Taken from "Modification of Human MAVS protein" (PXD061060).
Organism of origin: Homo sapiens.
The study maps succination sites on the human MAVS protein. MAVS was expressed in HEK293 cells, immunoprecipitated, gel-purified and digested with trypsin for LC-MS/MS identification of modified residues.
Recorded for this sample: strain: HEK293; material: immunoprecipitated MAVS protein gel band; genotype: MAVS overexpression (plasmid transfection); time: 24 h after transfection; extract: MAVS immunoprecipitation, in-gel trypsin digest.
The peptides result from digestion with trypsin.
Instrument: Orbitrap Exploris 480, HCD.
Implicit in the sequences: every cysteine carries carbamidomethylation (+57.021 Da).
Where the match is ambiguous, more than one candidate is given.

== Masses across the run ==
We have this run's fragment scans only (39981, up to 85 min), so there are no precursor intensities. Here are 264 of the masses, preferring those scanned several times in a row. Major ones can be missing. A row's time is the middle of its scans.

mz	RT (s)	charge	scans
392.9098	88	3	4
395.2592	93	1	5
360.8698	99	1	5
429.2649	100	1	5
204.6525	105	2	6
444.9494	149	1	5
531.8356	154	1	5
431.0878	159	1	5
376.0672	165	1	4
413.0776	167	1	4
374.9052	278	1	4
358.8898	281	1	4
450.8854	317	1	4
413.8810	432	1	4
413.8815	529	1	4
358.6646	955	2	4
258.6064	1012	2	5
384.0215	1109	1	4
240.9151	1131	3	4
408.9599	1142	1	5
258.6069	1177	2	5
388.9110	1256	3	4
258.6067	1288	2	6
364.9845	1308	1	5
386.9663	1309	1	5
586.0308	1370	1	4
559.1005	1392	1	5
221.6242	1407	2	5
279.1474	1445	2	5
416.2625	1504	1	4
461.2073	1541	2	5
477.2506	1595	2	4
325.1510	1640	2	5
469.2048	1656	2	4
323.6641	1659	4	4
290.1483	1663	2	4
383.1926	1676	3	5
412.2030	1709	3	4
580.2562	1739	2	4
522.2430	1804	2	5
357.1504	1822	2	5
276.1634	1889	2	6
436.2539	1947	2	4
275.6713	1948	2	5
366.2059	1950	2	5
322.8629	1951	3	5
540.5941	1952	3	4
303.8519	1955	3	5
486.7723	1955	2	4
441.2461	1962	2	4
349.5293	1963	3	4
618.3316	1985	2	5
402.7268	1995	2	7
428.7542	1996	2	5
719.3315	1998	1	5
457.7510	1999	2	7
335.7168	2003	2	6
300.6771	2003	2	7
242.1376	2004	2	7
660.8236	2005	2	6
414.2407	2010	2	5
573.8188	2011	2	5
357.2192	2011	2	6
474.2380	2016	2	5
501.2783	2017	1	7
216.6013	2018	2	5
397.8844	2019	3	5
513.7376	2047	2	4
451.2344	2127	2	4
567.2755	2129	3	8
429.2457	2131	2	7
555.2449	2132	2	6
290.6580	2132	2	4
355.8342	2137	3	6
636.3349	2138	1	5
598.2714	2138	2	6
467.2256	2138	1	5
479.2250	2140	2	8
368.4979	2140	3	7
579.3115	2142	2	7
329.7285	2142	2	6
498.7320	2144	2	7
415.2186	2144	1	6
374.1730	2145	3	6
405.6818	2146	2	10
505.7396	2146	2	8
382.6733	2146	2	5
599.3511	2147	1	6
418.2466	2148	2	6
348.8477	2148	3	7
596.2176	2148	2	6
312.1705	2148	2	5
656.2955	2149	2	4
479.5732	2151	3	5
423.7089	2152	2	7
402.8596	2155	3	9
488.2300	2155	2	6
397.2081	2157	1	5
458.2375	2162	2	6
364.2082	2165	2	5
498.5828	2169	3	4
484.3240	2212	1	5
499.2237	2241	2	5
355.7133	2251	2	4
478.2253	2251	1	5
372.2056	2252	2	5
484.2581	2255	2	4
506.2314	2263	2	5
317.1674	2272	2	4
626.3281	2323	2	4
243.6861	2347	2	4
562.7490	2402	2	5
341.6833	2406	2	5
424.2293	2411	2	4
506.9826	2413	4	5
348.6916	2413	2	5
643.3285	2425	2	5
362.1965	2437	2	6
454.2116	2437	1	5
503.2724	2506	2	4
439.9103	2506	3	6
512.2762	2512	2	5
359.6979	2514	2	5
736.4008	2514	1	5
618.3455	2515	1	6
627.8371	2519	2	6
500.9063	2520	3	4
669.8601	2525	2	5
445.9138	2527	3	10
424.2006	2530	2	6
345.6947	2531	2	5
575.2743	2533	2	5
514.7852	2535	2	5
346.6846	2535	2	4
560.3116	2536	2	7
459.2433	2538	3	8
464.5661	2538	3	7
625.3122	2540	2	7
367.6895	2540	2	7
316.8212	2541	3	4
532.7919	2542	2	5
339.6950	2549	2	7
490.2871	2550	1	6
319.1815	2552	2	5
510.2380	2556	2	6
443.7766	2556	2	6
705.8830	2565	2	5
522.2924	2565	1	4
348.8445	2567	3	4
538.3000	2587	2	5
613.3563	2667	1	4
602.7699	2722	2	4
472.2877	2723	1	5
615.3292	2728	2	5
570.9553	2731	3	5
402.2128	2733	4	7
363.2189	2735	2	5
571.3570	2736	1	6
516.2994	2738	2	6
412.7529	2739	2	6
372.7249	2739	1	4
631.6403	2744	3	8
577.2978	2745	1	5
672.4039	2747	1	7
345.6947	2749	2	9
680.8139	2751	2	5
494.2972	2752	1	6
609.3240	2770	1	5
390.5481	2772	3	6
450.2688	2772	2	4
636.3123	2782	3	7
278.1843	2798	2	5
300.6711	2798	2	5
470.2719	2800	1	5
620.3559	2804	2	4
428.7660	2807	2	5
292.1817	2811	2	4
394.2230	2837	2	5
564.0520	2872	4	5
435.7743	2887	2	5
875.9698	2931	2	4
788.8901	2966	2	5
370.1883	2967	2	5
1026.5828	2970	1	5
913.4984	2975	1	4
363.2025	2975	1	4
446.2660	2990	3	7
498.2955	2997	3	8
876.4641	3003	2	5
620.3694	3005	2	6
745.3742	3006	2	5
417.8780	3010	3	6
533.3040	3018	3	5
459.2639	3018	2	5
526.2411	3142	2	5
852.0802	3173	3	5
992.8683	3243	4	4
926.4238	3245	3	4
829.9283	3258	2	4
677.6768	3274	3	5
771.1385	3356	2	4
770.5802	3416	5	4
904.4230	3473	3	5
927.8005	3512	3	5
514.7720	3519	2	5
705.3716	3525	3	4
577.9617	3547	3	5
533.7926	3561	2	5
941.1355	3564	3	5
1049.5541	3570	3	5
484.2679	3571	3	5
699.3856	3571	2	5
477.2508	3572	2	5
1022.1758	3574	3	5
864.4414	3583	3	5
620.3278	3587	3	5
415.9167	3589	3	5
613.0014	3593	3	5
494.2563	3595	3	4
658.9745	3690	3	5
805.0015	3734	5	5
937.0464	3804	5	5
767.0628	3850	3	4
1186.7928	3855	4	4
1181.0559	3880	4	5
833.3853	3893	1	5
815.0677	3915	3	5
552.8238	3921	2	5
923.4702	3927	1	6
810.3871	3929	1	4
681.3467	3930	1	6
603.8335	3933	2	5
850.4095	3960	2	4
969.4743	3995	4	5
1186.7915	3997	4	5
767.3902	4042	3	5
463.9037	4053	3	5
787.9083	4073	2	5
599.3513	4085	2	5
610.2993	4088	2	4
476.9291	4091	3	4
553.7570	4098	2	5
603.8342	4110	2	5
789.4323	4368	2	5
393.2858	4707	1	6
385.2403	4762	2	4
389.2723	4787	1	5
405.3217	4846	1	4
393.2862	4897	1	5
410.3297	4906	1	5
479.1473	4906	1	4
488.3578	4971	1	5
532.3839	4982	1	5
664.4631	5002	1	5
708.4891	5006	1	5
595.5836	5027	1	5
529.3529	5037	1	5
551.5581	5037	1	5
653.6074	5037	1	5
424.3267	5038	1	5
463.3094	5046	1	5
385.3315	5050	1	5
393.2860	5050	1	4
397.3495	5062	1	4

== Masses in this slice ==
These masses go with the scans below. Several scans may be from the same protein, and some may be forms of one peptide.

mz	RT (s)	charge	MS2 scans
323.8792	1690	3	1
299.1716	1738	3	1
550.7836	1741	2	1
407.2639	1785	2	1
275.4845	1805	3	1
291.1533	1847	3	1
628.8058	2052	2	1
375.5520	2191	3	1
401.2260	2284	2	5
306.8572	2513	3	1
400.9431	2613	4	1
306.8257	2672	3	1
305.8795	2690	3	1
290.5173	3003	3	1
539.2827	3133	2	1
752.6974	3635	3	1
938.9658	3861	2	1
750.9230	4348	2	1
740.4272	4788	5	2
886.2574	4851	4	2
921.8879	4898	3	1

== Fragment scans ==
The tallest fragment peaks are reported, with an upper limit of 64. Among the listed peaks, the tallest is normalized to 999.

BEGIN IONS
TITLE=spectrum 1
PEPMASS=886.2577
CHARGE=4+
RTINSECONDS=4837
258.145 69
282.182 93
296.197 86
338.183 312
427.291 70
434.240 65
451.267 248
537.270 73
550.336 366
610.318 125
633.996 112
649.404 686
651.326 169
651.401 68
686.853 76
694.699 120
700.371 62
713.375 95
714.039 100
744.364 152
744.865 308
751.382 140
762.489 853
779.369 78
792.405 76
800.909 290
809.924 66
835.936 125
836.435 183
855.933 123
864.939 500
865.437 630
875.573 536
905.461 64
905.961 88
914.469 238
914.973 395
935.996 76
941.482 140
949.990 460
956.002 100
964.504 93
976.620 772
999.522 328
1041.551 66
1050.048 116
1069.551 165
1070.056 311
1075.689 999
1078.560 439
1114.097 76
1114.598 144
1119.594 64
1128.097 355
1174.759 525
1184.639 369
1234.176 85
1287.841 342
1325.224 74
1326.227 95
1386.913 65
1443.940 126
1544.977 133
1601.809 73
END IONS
Ions assigned: {"y2 +YR": 338.18, "y3 +L": 451.27, "y4 +V": 550.34, "y5 +V": 649.40, "y6 +L": 762.49, "y7 +L": 875.57, "y8 +T": 976.62, "y9 +V": 1075.69, "y10 +V": 1174.76, "y11 +L": 1287.84, "y12 +V": 1386.91, "y13 +G": 1443.94, "y14 +T": 1544.98, "b6": 779.37, "b12++": 651.33, "b13++ +W": 744.36, "b14++ +L": 800.91, "b15++ +Q": 864.94, "b16++ +V": 914.47, "b17++ +A": 949.99, "b18++ +V": 999.52, "b19++ +T": 1050.05, "b19+++": 700.37, "b20++ +G": 1078.56, "b21++ +V": 1128.10, "b22++ +L": 1184.64, "b23++ +V": 1234.18, "y3-NH3": 434.24, "b15-H2O++": 855.93, "b16-H2O++": 905.46, "b16-NH3++": 905.96, "b17-NH3++": 941.48, "b20-H2O++": 1069.55, "b20-NH3++": 1070.06, "b25-H2O++": 1325.22, "internal-VTG": 258.15, "internal-VTLL": 427.29, "b15++ M+1": 865.44, "b16++ M+1": 914.97}
First choice: EVPCHRPSPGALWLQVAVTGVLVVTLLVVLYR (prob. 99%)
Protein: Mitochondrial antiviral-signaling protein (MAVS, Q7Z434)

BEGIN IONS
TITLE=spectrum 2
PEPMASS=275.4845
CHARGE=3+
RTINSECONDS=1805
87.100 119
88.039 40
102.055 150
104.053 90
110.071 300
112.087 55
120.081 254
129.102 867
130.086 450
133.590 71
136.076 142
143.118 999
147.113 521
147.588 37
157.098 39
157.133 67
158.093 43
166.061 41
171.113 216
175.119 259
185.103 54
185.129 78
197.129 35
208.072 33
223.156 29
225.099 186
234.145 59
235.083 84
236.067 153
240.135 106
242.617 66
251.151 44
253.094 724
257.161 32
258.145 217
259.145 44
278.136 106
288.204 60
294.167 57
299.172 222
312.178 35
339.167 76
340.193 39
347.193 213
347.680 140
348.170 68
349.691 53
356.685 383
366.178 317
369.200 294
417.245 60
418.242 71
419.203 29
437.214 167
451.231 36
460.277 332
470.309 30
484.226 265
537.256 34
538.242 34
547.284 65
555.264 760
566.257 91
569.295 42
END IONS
Ions assigned: {"y1 +R": 175.12, "y2 +H": 312.18, "y3 +G": 369.20, "y3++": 185.10, "y4 +D": 484.23, "y4++": 242.62, "y5 +A": 555.26, "y5++": 278.14, "b2 +VG": 157.10, "y1-NH3": 158.09, "y2-H2O": 294.17, "y5-H2O": 537.26, "y5-NH3": 538.24, "a2": 129.10, "imm. D": 88.04, "imm. H": 110.07, "imm. R-NH3": 112.09}
First choice: VGIADGHR (prob. 99%)
Protein: ATP-dependent 6-phosphofructokinase, platelet type (PFKP, Q01813)

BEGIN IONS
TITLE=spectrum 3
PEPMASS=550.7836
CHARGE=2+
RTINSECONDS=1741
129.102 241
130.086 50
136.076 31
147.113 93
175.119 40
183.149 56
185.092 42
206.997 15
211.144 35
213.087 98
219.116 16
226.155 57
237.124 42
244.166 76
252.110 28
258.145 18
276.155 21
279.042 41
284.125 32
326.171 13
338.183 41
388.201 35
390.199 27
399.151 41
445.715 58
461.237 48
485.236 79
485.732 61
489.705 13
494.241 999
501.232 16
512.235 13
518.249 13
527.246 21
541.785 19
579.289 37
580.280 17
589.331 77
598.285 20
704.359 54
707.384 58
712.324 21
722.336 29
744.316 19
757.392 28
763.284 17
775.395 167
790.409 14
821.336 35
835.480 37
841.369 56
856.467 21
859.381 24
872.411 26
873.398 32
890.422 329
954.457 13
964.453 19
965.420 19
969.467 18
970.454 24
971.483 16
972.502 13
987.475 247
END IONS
Ions assigned: {"y1 +K": 147.11, "y2 +E": 276.16, "y3 +N": 390.20, "y4 +A": 461.24, "y5 +K": 589.33, "y6 +D": 704.36, "y7 +A": 775.40, "y7++": 388.20, "y8 +D": 890.42, "y8++": 445.72, "y9 +P": 987.48, "y9++": 494.24, "b2 +IP": 211.14, "b3 +D": 326.17, "b5 +AD": 512.24, "b9": 954.46, "y1-H2O": 129.10, "y1-NH3": 130.09, "y2-H2O": 258.15, "y7-H2O": 757.39, "y8-H2O": 872.41, "y8-NH3": 873.40, "y9-H2O": 969.47, "y9-NH3": 970.45, "y9-H2O++": 485.24, "y9-NH3++": 485.73, "a2": 183.15, "internal-PD-CO": 185.09, "internal-PD": 213.09, "internal-PDA": 284.13, "internal-PDAD": 399.15, "internal-PDADK": 527.25, "internal-PDADKA": 598.29}
First choice: IPDADKANEK (prob. 99%)
Protein: Heat shock protein 105 kDa (HSPH1, Q92598)

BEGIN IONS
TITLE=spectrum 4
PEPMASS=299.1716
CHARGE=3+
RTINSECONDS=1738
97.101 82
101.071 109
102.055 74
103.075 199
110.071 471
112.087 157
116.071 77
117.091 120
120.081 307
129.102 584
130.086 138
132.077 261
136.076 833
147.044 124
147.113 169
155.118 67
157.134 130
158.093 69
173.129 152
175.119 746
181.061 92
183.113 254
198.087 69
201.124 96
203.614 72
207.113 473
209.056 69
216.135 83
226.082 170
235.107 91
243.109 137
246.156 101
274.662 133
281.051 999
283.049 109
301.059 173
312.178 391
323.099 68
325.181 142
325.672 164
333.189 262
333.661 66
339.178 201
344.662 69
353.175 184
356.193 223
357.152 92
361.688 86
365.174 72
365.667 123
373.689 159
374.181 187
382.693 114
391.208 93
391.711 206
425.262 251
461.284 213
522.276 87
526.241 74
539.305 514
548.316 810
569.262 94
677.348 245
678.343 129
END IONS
Ions assigned: {"y1 +R": 175.12, "y2 +H": 312.18, "y3 +L": 425.26, "y4 +N": 539.31, "y6++ +NQ": 391.21, "b3 +INQ": 356.19, "y1-NH3": 158.09, "y4-NH3": 522.28, "y5-NH3++": 325.67, "y6-NH3++": 382.69, "internal-NQN": 357.15, "imm. Q": 101.07, "imm. H": 110.07, "imm. R-NH3": 112.09, "y6++ M+1": 391.71}
First choice: INQNLHR as its M+1 isotope (prob. 90%)
Protein: Ubiquitin conjugation factor E4 A (UBE4A, Q14139)

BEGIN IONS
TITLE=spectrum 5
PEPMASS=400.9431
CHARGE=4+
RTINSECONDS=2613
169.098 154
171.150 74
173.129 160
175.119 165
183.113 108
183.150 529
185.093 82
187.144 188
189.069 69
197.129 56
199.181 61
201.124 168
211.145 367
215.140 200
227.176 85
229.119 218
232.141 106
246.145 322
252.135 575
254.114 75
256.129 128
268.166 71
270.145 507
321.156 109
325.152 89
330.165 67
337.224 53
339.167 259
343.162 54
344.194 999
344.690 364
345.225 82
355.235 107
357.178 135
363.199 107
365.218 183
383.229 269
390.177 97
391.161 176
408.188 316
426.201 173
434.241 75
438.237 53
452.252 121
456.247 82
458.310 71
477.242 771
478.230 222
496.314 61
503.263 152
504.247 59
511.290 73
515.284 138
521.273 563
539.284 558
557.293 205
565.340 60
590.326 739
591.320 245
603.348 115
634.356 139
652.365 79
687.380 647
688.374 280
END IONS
Ions assigned: none made
First choice: unidentified

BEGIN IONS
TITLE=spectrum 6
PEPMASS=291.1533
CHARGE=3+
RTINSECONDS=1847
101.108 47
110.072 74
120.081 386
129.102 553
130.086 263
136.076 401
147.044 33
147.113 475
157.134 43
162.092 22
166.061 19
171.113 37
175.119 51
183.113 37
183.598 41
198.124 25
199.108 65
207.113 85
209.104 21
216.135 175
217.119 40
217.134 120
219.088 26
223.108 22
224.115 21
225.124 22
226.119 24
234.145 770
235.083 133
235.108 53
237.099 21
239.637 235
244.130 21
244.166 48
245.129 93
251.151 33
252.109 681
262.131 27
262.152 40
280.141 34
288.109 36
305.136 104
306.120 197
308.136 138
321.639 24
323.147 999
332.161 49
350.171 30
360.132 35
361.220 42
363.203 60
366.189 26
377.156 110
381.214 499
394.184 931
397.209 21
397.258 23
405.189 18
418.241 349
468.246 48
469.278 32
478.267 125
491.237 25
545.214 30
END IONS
Ions assigned: {"y1 +K": 147.11, "y2 +S": 234.15, "y3 +F": 381.21, "y4 +P": 478.27, "y4++": 239.64, "b2 +NH": 252.11, "b3 +A": 323.15, "b4 +A": 394.18, "b5 +P": 491.24, "y1-H2O": 129.10, "y1-NH3": 130.09, "y2-H2O": 216.14, "y2-NH3": 217.12, "y3-H2O": 363.20, "b2-NH3": 235.08, "b3-H2O": 305.14, "b3-NH3": 306.12, "b4-NH3": 377.16, "a2": 224.12, "a4": 366.19, "internal-FS-CO": 207.11, "internal-HA": 209.10, "internal-PF-CO": 217.13, "internal-FS": 235.11, "internal-PF": 245.13, "internal-HAA": 280.14, "internal-PFS": 332.16, "imm. K": 101.11, "imm. H": 110.07, "imm. F": 120.08}
First choice: NHAAPFSK (prob. 99%)
Protein: Heat shock protein 105 kDa (HSPH1, Q92598) (or a close relative)

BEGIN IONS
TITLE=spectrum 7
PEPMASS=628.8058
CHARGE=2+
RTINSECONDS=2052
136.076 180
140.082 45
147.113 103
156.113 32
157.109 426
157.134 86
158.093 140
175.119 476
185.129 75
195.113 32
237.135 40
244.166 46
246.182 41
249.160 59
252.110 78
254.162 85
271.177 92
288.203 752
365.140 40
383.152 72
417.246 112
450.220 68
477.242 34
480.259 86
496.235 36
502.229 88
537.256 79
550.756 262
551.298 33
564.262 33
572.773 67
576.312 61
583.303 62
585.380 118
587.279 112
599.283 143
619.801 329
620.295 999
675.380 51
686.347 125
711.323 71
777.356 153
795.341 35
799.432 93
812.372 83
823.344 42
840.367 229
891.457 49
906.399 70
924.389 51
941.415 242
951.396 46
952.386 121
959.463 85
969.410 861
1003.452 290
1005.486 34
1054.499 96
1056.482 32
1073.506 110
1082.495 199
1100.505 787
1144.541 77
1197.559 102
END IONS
Ions assigned: {"y1 +R": 175.12, "y2 +L": 288.20, "y3 +E": 417.25, "y6 +ACE": 777.36, "y7 +E": 906.40, "y8 +P": 1003.45, "y8++": 502.23, "y9 +P": 1100.51, "y9++": 550.76, "b2 +RP": 254.16, "b4 +PE": 480.26, "b5 +A": 551.30, "b6 +C": 711.32, "b7 +E": 840.37, "b8 +E": 969.41, "b9 +L": 1082.50, "y1-H2O": 157.11, "y1-NH3": 158.09, "y2-NH3": 271.18, "b2-NH3": 237.14, "b7-NH3": 823.34, "b8-H2O": 951.40, "b8-NH3": 952.39, "a7": 812.37, "a8": 941.42, "a9": 1054.50, "p-H2O++": 619.80, "p-NH3++": 620.30, "internal-PP": 195.11}
First choice: RPPEACEELR (prob. 99%)
Protein: Dynein axonemal assembly factor 5 (DNAAF5, Q86Y56)

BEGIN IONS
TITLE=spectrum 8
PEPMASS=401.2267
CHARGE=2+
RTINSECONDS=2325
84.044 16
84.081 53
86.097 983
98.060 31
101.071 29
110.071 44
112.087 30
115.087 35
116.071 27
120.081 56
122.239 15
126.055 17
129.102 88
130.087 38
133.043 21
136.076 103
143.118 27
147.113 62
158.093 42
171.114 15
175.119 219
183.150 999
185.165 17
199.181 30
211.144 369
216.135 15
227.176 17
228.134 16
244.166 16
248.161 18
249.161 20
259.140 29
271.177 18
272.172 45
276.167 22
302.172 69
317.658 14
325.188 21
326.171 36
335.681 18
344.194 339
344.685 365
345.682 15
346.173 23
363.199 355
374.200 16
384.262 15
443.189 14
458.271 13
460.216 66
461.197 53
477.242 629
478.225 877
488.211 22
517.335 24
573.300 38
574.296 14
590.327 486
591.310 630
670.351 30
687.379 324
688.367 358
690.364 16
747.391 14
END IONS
Ions assigned: {"y1 +R": 175.12, "y3 +TS": 363.20, "y4 +D": 478.23, "y5 +L": 591.31, "y6 +P": 688.37, "y6++": 344.69, "b2 +IP": 211.14, "y1-NH3": 158.09, "y3-NH3": 346.17, "y4-H2O": 460.22, "y4-NH3": 461.20, "y5-H2O": 573.30, "y6-H2O": 670.35, "y6-H2O++": 335.68, "a2": 183.15, "internal-PLD": 326.17, "imm. L/I": 86.10, "imm. R-NH3": 112.09}
First choice: IPLDTSR (prob. 95%)
Protein: Kalirin (KALRN, O60229)

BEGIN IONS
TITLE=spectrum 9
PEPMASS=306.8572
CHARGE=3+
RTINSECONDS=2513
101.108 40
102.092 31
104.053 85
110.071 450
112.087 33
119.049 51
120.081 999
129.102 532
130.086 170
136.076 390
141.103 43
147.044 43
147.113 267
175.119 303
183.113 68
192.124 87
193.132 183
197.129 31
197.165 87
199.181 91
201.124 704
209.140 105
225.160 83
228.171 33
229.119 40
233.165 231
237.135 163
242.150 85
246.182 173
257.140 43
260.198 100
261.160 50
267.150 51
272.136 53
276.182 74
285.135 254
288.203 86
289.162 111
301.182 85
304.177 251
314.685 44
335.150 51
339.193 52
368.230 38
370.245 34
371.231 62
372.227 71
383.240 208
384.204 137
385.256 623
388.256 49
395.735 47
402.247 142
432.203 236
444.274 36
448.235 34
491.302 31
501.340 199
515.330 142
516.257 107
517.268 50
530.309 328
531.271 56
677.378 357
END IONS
Ions assigned: {"y1 +K": 147.11, "y2 +V": 246.18, "y3 +H": 383.24, "y3++": 192.12, "y4 +F": 530.31, "y5 +F": 677.38, "y5++": 339.19, "y6++ +L": 395.74, "y1-H2O": 129.10, "y1-NH3": 130.09, "y2-H2O": 228.17, "b2-NH3": 225.16, "b3-NH3": 372.23, "a1": 101.11, "p-NH3+++": 301.18, "internal-FHV": 384.20, "internal-FFH": 432.20, "internal-FFHV": 531.27, "imm. H": 110.07, "imm. F": 120.08}
First choice: KLFFHVK (prob. 99%)
Protein: Cold shock domain-containing protein E1 (CSDE1, O75534)

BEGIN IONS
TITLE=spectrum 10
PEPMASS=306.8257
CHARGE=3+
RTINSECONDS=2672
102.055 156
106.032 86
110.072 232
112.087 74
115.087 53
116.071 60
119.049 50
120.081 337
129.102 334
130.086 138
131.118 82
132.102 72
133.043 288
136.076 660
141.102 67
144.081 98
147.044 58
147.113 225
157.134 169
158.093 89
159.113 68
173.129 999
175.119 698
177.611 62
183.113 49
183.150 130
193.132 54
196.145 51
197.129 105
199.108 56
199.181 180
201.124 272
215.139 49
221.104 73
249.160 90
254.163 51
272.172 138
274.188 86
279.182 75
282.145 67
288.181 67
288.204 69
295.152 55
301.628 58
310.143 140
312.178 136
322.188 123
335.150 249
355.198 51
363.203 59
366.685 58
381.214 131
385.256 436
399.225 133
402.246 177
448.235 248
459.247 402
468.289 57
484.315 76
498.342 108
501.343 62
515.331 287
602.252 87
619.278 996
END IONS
Ions assigned: {"y1 +R": 175.12, "y2 +H": 312.18, "y3 +F": 459.25, "y4 +C": 619.28, "y4++": 310.14, "y5++ +L": 366.69, "y1-NH3": 158.09, "y2-NH3": 295.15, "y4-NH3": 602.25, "y4-NH3++": 301.63, "a2": 159.11, "imm. H": 110.07, "imm. R-NH3": 112.09, "imm. F": 120.08, "imm. C(cam)": 133.04}
First choice: VSLCFHR (prob. 99%)
Protein: Receptor-interacting serine/threonine-protein kinase 1 (RIPK1, Q13546)

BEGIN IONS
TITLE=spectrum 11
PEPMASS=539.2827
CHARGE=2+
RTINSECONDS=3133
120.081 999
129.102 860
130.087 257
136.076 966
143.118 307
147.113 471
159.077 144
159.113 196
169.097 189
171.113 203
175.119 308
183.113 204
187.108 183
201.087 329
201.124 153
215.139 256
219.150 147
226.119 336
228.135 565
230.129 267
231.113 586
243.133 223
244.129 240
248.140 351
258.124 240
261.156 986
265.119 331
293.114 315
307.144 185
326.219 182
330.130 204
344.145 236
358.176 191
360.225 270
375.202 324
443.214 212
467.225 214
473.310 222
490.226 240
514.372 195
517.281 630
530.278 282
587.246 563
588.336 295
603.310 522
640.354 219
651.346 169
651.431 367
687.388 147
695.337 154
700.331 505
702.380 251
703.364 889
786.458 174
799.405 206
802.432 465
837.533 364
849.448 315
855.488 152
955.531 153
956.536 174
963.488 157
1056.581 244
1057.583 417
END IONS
Ions assigned: {"y1 +K": 147.11, "y2 +N": 261.16, "y4 +DN": 490.23, "y5 +I": 603.31, "y7 +FV": 849.45, "y8 +N": 963.49, "b2 +IN": 228.14, "b3 +F": 375.20, "b6 +VID": 702.38, "y1-H2O": 129.10, "y1-NH3": 130.09, "y2-NH3": 244.13, "b3-NH3": 358.18, "b7-NH3": 799.41, "p-NH3++": 530.28, "imm. F": 120.08}
First choice: INFVIDNNK as its M+1 isotope (prob. 70%) or IN[Deamidated]FVIDNNK (prob. 15%)
Either deamidation, or the instrument picked a heavier isotope.
Protein: Cold shock domain-containing protein E1 (CSDE1, O75534)

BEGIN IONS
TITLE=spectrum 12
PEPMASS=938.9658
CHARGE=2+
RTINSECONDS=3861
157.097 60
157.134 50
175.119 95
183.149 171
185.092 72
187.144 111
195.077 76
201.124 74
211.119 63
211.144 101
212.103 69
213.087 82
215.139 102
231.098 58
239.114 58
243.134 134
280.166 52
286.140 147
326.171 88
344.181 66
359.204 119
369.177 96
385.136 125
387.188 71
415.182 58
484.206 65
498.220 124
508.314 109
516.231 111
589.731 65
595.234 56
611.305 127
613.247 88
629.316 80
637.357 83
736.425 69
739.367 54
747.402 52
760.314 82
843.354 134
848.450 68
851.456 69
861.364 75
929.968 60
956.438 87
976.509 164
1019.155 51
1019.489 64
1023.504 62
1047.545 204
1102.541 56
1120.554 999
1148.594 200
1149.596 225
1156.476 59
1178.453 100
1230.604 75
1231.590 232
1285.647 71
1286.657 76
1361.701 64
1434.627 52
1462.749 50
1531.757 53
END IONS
Ions assigned: {"y4": 508.31, "y5 +E": 637.36, "y6 +V": 736.43, "y7 +D": 851.46, "y9 +GD": 1023.50, "y10 +P": 1120.55, "y12 +LQ": 1361.70, "y13 +T": 1462.75, "b3 +GDL": 286.14, "b4 +E": 415.18, "b5 +T": 516.23, "b6 +L": 629.32, "y10-H2O": 1102.54, "y11-H2O": 1230.60, "y11-NH3": 1231.59, "b5-H2O": 498.22, "b6-H2O": 611.31, "b7-H2O": 739.37, "a4": 387.19, "p-H2O++": 929.97, "internal-LET-H2O": 326.17, "internal-LET": 344.18, "internal-PGDD": 385.14, "internal-PGDDV": 484.21, "internal-PGDDVE": 613.25}
First choice: GDLETLQPGDDVEFTIK (prob. 99%)
Protein: Cold shock domain-containing protein E1 (CSDE1, O75534)

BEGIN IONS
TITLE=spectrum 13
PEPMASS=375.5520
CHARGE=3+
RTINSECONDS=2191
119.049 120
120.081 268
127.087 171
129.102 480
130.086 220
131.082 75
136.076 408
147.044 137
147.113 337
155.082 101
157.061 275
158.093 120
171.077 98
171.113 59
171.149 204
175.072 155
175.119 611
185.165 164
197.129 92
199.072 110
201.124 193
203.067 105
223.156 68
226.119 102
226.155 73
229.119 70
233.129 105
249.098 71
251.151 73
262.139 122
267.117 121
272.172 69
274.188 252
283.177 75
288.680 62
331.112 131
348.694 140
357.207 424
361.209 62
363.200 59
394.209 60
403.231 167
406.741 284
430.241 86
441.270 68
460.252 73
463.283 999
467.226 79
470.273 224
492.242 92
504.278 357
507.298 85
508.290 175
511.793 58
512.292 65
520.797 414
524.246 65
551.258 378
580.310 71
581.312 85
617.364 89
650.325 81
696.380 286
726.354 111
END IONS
Ions assigned: {"y1 +R": 175.12, "y2 +V": 274.19, "y3 +E": 403.23, "y4 +T": 504.28, "y5 +L": 617.36, "b2 +GP": 155.08, "b3 +K": 283.18, "b5 +PQ": 508.29, "y1-NH3": 158.09, "b4-NH3": 363.20, "a2": 127.09}
First choice: GPKPQLTEVR (prob. 99%)
Protein: Tetratricopeptide repeat protein 7B (TTC7B, Q86TV6)

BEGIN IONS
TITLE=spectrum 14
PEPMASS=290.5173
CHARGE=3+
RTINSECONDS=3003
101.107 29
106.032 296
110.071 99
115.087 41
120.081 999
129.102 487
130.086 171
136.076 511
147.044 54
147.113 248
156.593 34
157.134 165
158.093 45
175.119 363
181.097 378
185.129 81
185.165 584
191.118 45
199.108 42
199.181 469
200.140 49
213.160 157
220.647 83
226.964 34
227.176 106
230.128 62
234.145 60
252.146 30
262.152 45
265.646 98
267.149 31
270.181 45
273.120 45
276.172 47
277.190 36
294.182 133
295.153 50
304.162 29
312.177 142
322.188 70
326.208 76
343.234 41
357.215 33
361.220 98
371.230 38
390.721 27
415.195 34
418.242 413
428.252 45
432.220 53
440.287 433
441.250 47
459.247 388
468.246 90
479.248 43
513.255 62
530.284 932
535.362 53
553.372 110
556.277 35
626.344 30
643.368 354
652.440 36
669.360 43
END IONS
Ions assigned: {"y1 +R": 175.12, "y2 +H": 312.18, "y2++": 156.59, "y3 +F": 459.25, "y3++": 230.13, "y4 +A": 530.28, "y4++": 265.65, "y5 +L": 643.37, "y5++": 322.19, "b2 +II": 227.18, "y1-NH3": 158.09, "y2-NH3": 295.15, "y4-NH3": 513.26, "y5-NH3": 626.34, "a2": 199.18, "internal-LA-CO": 157.13, "internal-LA": 185.13, "imm. H": 110.07, "imm. F": 120.08}
First choice: IILAFHR (prob. 99%)
Protein: Conserved oligomeric Golgi complex subunit 8 (COG8, Q96MW5)

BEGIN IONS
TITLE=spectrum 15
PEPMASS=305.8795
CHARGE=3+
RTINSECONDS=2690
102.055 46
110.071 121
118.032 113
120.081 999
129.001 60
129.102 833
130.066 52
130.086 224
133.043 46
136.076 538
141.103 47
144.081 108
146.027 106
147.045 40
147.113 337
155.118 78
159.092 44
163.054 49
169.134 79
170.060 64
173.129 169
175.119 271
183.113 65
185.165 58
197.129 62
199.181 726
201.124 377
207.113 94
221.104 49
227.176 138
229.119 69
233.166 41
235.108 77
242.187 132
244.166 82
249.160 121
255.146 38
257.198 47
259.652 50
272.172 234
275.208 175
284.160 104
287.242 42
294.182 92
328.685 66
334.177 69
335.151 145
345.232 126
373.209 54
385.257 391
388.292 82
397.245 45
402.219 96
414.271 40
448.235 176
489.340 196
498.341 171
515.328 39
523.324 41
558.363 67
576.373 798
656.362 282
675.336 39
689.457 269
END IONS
Ions assigned: {"y1 +K": 147.11, "y2 +K": 275.21, "y3 +L": 388.29, "y4 +T": 489.34, "y5 +S": 576.37, "y6 +L": 689.46, "y6++": 345.23, "b2 +LI": 227.18, "y1-H2O": 129.10, "y1-NH3": 130.09, "y2-H2O": 257.20, "y5-H2O": 558.36, "a2": 199.18}
First choice: LILSTLKK (prob. 99%)
Protein: Dynein axonemal assembly factor 5 (DNAAF5, Q86Y56) (or a close relative)

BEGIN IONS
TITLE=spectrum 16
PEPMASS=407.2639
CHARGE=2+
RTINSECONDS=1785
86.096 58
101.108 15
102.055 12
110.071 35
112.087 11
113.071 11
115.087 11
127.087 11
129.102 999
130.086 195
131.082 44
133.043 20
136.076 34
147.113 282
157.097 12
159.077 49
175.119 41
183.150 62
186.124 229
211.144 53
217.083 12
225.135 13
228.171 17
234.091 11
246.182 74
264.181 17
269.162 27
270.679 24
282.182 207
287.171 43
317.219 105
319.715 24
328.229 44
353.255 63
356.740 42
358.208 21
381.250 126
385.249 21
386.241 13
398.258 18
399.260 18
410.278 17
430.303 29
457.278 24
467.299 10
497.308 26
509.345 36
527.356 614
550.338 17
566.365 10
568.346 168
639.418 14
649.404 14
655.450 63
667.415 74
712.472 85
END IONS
Ions assigned: {"y1 +K": 147.11, "y2 +V": 246.18, "y3 +A": 317.22, "y4 +I": 430.30, "y5 +P": 527.36, "y5++": 264.18, "y6 +K": 655.45, "y6++": 328.23, "y7 +G": 712.47, "y7++": 356.74, "b2 +TG": 159.08, "b3 +K": 287.17, "b5 +PI": 497.31, "b6 +A": 568.35, "b7 +V": 667.42, "y1-H2O": 129.10, "y1-NH3": 130.09, "y2-H2O": 228.17, "y6-NH3++": 319.72, "b3-H2O": 269.16, "b6-H2O": 550.34, "b7-H2O": 649.40, "a2": 131.08, "a7": 639.42, "p-H2O++": 398.26, "internal-PI-CO": 183.15, "internal-GK": 186.12, "internal-PI": 211.14, "internal-PIA": 282.18, "internal-PIAV": 381.25, "internal-KPIA": 410.28, "imm. L/I": 86.10, "imm. K": 101.11}
First choice: TGKPIAVK (prob. 99%)
Protein: Cold shock domain-containing protein E1 (CSDE1, O75534)

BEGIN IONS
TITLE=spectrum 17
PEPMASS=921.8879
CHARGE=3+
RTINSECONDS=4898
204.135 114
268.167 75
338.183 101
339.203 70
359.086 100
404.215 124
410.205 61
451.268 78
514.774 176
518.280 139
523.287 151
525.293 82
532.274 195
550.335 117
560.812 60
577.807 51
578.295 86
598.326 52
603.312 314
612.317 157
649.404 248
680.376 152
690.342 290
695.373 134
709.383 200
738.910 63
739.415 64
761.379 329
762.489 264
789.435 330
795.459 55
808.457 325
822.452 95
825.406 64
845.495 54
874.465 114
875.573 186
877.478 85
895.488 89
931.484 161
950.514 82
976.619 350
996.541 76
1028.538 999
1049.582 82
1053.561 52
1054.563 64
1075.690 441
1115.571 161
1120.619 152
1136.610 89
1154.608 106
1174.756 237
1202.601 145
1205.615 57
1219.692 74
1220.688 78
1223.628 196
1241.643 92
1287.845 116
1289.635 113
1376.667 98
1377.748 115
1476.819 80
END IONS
Relative to scan 1, this peptide measures about 778.36 Da lighter. Recurring here: scan 1's y4, y5, y6, y7, y8, y9, y10 and y11.
Ions assigned: {"y2 +YR": 338.18, "y3 +L": 451.27, "y4 +V": 550.34, "y5 +V": 649.40, "y6 +L": 762.49, "y7 +L": 875.57, "y8 +T": 976.62, "y9 +V": 1075.69, "y10 +V": 1174.76, "y11 +L": 1287.85, "b5": 410.21, "b6 +L": 523.29, "b8 +WL": 822.45, "b9 +Q": 950.51, "b10 +V": 1049.58, "b11 +A": 1120.62, "b12 +V": 1219.69, "b14 +TG": 1377.75, "b15 +V": 1476.82, "internal-PGAL": 339.20, "b12 M+1": 1220.69}
First choice: PSPGALWLQVAVTGVLVVTLLVVLYR (prob. 99%)
Protein: Mitochondrial antiviral-signaling protein (MAVS, Q7Z434)

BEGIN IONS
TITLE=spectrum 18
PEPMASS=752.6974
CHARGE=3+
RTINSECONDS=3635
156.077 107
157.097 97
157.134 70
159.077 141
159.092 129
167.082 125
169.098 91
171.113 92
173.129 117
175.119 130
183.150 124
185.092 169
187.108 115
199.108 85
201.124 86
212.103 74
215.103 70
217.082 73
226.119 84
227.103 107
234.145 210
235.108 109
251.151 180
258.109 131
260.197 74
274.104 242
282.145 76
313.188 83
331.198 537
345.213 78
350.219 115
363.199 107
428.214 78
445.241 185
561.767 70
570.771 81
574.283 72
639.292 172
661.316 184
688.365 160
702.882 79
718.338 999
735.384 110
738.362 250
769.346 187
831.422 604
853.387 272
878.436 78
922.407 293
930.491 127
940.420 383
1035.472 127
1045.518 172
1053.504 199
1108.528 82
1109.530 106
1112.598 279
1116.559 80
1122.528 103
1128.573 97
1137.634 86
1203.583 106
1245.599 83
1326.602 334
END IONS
Ions assigned: {"y2 +SK": 234.15, "y3 +P": 331.20, "y4 +N": 445.24, "y5 +E": 574.28, "y6 +S": 661.32, "y7 +G": 718.34, "y8 +L": 831.42, "y9 +V": 930.49, "y10 +D": 1045.52, "y11 +A": 1116.56, "y12 +S": 1203.58, "b2 +LH": 251.15, "b3 +V": 350.22, "b5 +CE": 639.29, "b6 +V": 738.36, "b7 +D": 853.39, "b8 +S": 940.42, "b9 +L": 1053.50, "b10++ +S": 570.77, "b12 +AD": 1326.60, "y3-H2O": 313.19, "y3-H2O++": 157.10, "y4-NH3": 428.21, "b8-H2O": 922.41, "b10-H2O": 1122.53, "b10-H2O++": 561.77, "internal-SA": 159.08, "internal-PS-H2O": 167.08, "internal-LG": 171.11, "internal-SL-CO": 173.13, "internal-PS": 185.09, "internal-VD-CO": 187.11, "internal-SL": 201.12, "internal-NP": 212.10, "internal-VD": 215.10, "internal-SE": 217.08, "internal-SAD": 274.10}
First choice: LHVCEVDSLSADVLGSENPSK (prob. 99%)
Protein: Nuclear pore complex protein Nup85 (NUP85, Q9BW27)

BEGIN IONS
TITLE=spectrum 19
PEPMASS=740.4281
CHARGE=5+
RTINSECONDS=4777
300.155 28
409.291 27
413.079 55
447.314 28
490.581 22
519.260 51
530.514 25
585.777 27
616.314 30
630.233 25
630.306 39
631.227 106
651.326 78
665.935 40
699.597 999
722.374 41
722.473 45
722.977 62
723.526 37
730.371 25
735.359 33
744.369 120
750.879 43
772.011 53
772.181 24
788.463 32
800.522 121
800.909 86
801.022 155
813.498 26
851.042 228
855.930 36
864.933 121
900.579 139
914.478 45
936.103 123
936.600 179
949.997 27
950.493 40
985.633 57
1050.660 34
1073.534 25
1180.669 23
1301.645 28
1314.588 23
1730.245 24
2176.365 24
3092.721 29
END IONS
Compared with scan 1, this peptide measures about 156.10 Da heavier. The peaks in common include scan 1's b12++, b13++, b14++, b15++, b16++ and b17++.
Ions assigned: {"y11++": 665.94, "y12++ +L": 722.47, "y13++ +V": 772.01, "y14++ +G": 800.52, "y15++ +T": 851.04, "y16++ +V": 900.58, "y17++ +A": 936.10, "y18++ +V": 985.63, "b12": 1301.65, "b12++": 651.33, "b13++ +W": 744.37, "b14++ +L": 800.91, "b15++ +Q": 864.93, "b16++ +V": 914.48, "b17++ +A": 950.00, "b11-H2O++": 585.78, "b13-H2O++": 735.36, "b15-H2O++": 855.93, "y12++ M+1": 722.98, "y14++ M+1": 801.02, "y17++ M+1": 936.60, "b17++ M+1": 950.49}
First choice: EVPCHRPSPGALWLQVAVTGVLVVTLLVVLYRR (prob. 90%)
Protein: Mitochondrial antiviral-signaling protein (MAVS, Q7Z434)

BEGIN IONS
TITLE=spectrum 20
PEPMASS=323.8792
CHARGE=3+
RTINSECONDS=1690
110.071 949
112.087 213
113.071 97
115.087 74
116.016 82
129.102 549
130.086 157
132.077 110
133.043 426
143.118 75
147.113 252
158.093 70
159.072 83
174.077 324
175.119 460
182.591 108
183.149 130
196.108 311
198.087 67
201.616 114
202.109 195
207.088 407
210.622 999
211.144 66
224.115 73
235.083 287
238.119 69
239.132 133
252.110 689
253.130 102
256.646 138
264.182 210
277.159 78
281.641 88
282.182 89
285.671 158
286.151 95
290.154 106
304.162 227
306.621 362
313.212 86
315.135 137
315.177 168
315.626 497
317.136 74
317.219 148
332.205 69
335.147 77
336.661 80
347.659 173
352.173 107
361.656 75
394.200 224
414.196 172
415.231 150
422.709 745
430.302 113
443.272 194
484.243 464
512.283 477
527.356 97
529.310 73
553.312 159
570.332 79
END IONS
Relative to scan 16, this peptide measures about 156.10 Da heavier. Recurring here: that scan's y1, y3, y4, y5 and y5++. Moved by the same mass: scan 16's b2 to 315.18 (b3 here), b3 to 443.27 (b4 here).
Ions assigned: {"y1 +K": 147.11, "y3 +AV": 317.22, "y4 +I": 430.30, "y5 +P": 527.36, "y5++": 264.18, "b3 +RTG": 315.18, "b3++": 158.09, "b4 +K": 443.27, "y1-H2O": 129.10, "y1-NH3": 130.09, "imm. R-NH3": 112.09}
First choice: RTGKPIAVK (prob. 90%)
Protein: Cold shock domain-containing protein E1 (CSDE1, O75534)

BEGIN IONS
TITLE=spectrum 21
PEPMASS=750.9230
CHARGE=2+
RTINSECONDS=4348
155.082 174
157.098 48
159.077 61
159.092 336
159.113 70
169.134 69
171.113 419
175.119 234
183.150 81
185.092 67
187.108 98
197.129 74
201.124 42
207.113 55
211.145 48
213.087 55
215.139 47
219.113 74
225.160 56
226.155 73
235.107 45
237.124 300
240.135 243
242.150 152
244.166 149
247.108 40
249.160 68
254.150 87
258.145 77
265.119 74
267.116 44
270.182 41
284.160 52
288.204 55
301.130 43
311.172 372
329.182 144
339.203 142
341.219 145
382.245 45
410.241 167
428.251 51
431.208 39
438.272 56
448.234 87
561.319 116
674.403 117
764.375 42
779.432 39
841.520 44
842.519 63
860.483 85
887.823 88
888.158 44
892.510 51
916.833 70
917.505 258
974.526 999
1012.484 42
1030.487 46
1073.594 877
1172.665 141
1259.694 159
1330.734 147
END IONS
Ions assigned: {"y1 +R": 175.12, "y2 +L": 288.20, "y3 +C": 448.23, "y4 +L": 561.32, "y5 +L": 674.40, "y6 +W": 860.48, "y7 +G": 917.51, "y8 +G": 974.53, "y9 +V": 1073.59, "y10 +V": 1172.67, "y11 +S": 1259.69, "y12 +A": 1330.73, "b2 +AV": 171.11, "b3 +A": 242.15, "b4 +S": 329.18, "b5 +V": 428.25, "y3-NH3": 431.21, "b4-H2O": 311.17, "b5-H2O": 410.24, "internal-VG": 157.10, "internal-AS": 159.08, "internal-SV-CO": 159.11, "internal-SV": 187.11, "internal-VAS-H2O": 240.14, "internal-VAS": 258.15, "internal-GGW": 301.13, "imm. W": 159.09}
First choice: AVASVVGGWLLCLR (prob. 99%)
Protein: Dynein axonemal assembly factor 5 (DNAAF5, Q86Y56)

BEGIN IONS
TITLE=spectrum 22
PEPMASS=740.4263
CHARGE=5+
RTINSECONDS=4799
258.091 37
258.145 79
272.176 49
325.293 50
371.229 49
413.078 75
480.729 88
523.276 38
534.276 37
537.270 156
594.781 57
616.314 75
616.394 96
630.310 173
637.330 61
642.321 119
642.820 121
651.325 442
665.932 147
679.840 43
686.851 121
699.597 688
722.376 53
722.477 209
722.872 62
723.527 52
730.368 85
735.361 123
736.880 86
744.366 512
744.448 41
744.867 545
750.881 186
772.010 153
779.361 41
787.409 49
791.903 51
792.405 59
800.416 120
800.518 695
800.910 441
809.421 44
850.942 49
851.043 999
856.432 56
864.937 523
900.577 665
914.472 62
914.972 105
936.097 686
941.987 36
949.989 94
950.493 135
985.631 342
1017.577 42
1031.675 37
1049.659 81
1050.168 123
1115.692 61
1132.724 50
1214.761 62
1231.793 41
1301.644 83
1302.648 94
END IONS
Same precursor as scan 19 and at about the same time. Recurring here: that scan's y11++, y12++, y13++, y14++, y15++, y16++, y17++ and y18++.
Ions assigned: {"y8": 1031.68, "y9 +T": 1132.72, "y10 +V": 1231.79, "y10++": 616.39, "y11++ +V": 665.93, "y12++ +L": 722.48, "y13++ +V": 772.01, "y14++ +G": 800.52, "y15++ +T": 851.04, "y16++ +V": 900.58, "y17++ +A": 936.10, "y18++ +V": 985.63, "y19++ +Q": 1049.66, "b6": 779.36, "b11++": 594.78, "b12 +L": 1301.64, "b12++": 651.33, "b13++ +W": 744.37, "b14++ +L": 800.91, "b14+++": 534.28, "b15++ +Q": 864.94, "b16++ +V": 914.47, "b17++ +A": 949.99, "y9-NH3": 1115.69, "y10-NH3": 1214.76, "b12-H2O++": 642.32, "b13-H2O++": 735.36, "b14-H2O++": 791.90, "internal-PC": 258.09, "internal-VTG": 258.15, "internal-VAVT": 371.23, "b12-H2O++ M+1": 642.82, "b13++ M+1": 744.87, "b14-H2O++ M+1": 792.41, "b16++ M+1": 914.97, "b17++ M+1": 950.49, "y19++ M+1": 1050.17, "b12 M+1": 1302.65}
First choice: EVPCHRPSPGALWLQVAVTGVLVVTLLVVLYRR (prob. 99%)
Protein: Mitochondrial antiviral-signaling protein (MAVS, Q7Z434)

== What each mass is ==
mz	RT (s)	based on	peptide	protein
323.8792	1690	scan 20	RTGKPIAVK	CSDE1
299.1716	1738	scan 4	INQNLHR as its M+1 isotope	UBE4A
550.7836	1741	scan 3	IPDADKANEK	HSPH1
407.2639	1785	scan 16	TGKPIAVK	CSDE1
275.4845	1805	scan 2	VGIADGHR	PFKP
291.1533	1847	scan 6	NHAAPFSK	HSPH1 (or a close relative)
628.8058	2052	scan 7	RPPEACEELR	DNAAF5
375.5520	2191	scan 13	GPKPQLTEVR	TTC7B
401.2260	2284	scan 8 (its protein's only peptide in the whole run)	IPLDTSR	KALRN (rests on one peptide)
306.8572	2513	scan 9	KLFFHVK	CSDE1
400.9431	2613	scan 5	unknown	-
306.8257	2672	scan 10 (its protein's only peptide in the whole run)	VSLCFHR	RIPK1 (rests on one peptide)
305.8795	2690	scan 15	LILSTLKK	DNAAF5 (or a close relative)
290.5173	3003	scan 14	IILAFHR	COG8
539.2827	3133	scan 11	INFVIDNNK as its M+1 isotope (uncertain)	CSDE1
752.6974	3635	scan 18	LHVCEVDSLSADVLGSENPSK	NUP85
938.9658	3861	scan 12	GDLETLQPGDDVEFTIK	CSDE1
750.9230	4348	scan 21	AVASVVGGWLLCLR	DNAAF5
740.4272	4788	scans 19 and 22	EVPCHRPSPGALWLQVAVTGVLVVTLLVVLYRR	MAVS
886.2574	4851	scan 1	EVPCHRPSPGALWLQVAVTGVLVVTLLVVLYR	MAVS
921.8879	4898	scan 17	PSPGALWLQVAVTGVLVVTLLVVLYR	MAVS

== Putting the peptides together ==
- Scans 1, 17, 19 and 22: 3 peptides of Mitochondrial antiviral-signaling protein (MAVS, Q7Z434). These scans cover residues 505-537 of its 540 residues.
- Scans 3 and 6: 2 peptides of Heat shock protein 105 kDa (HSPH1, Q92598). These scans cover residues 423-430 and 567-576 of its 858 residues. 1 of the peptides could also come from a close relative.
- Scans 7, 15 and 21: 3 peptides of Dynein axonemal assembly factor 5 (DNAAF5, Q86Y56). These scans cover residues 133-142, 264-277 and 439-446 of its 855 residues. 1 of the peptides could also come from a close relative.
- Scans 9, 11, 12, 16 and 20: 5 peptides of Cold shock domain-containing protein E1 (CSDE1, O75534). These scans cover residues 78-86, 158-166, 218-234 and 697-703 of its 798 residues.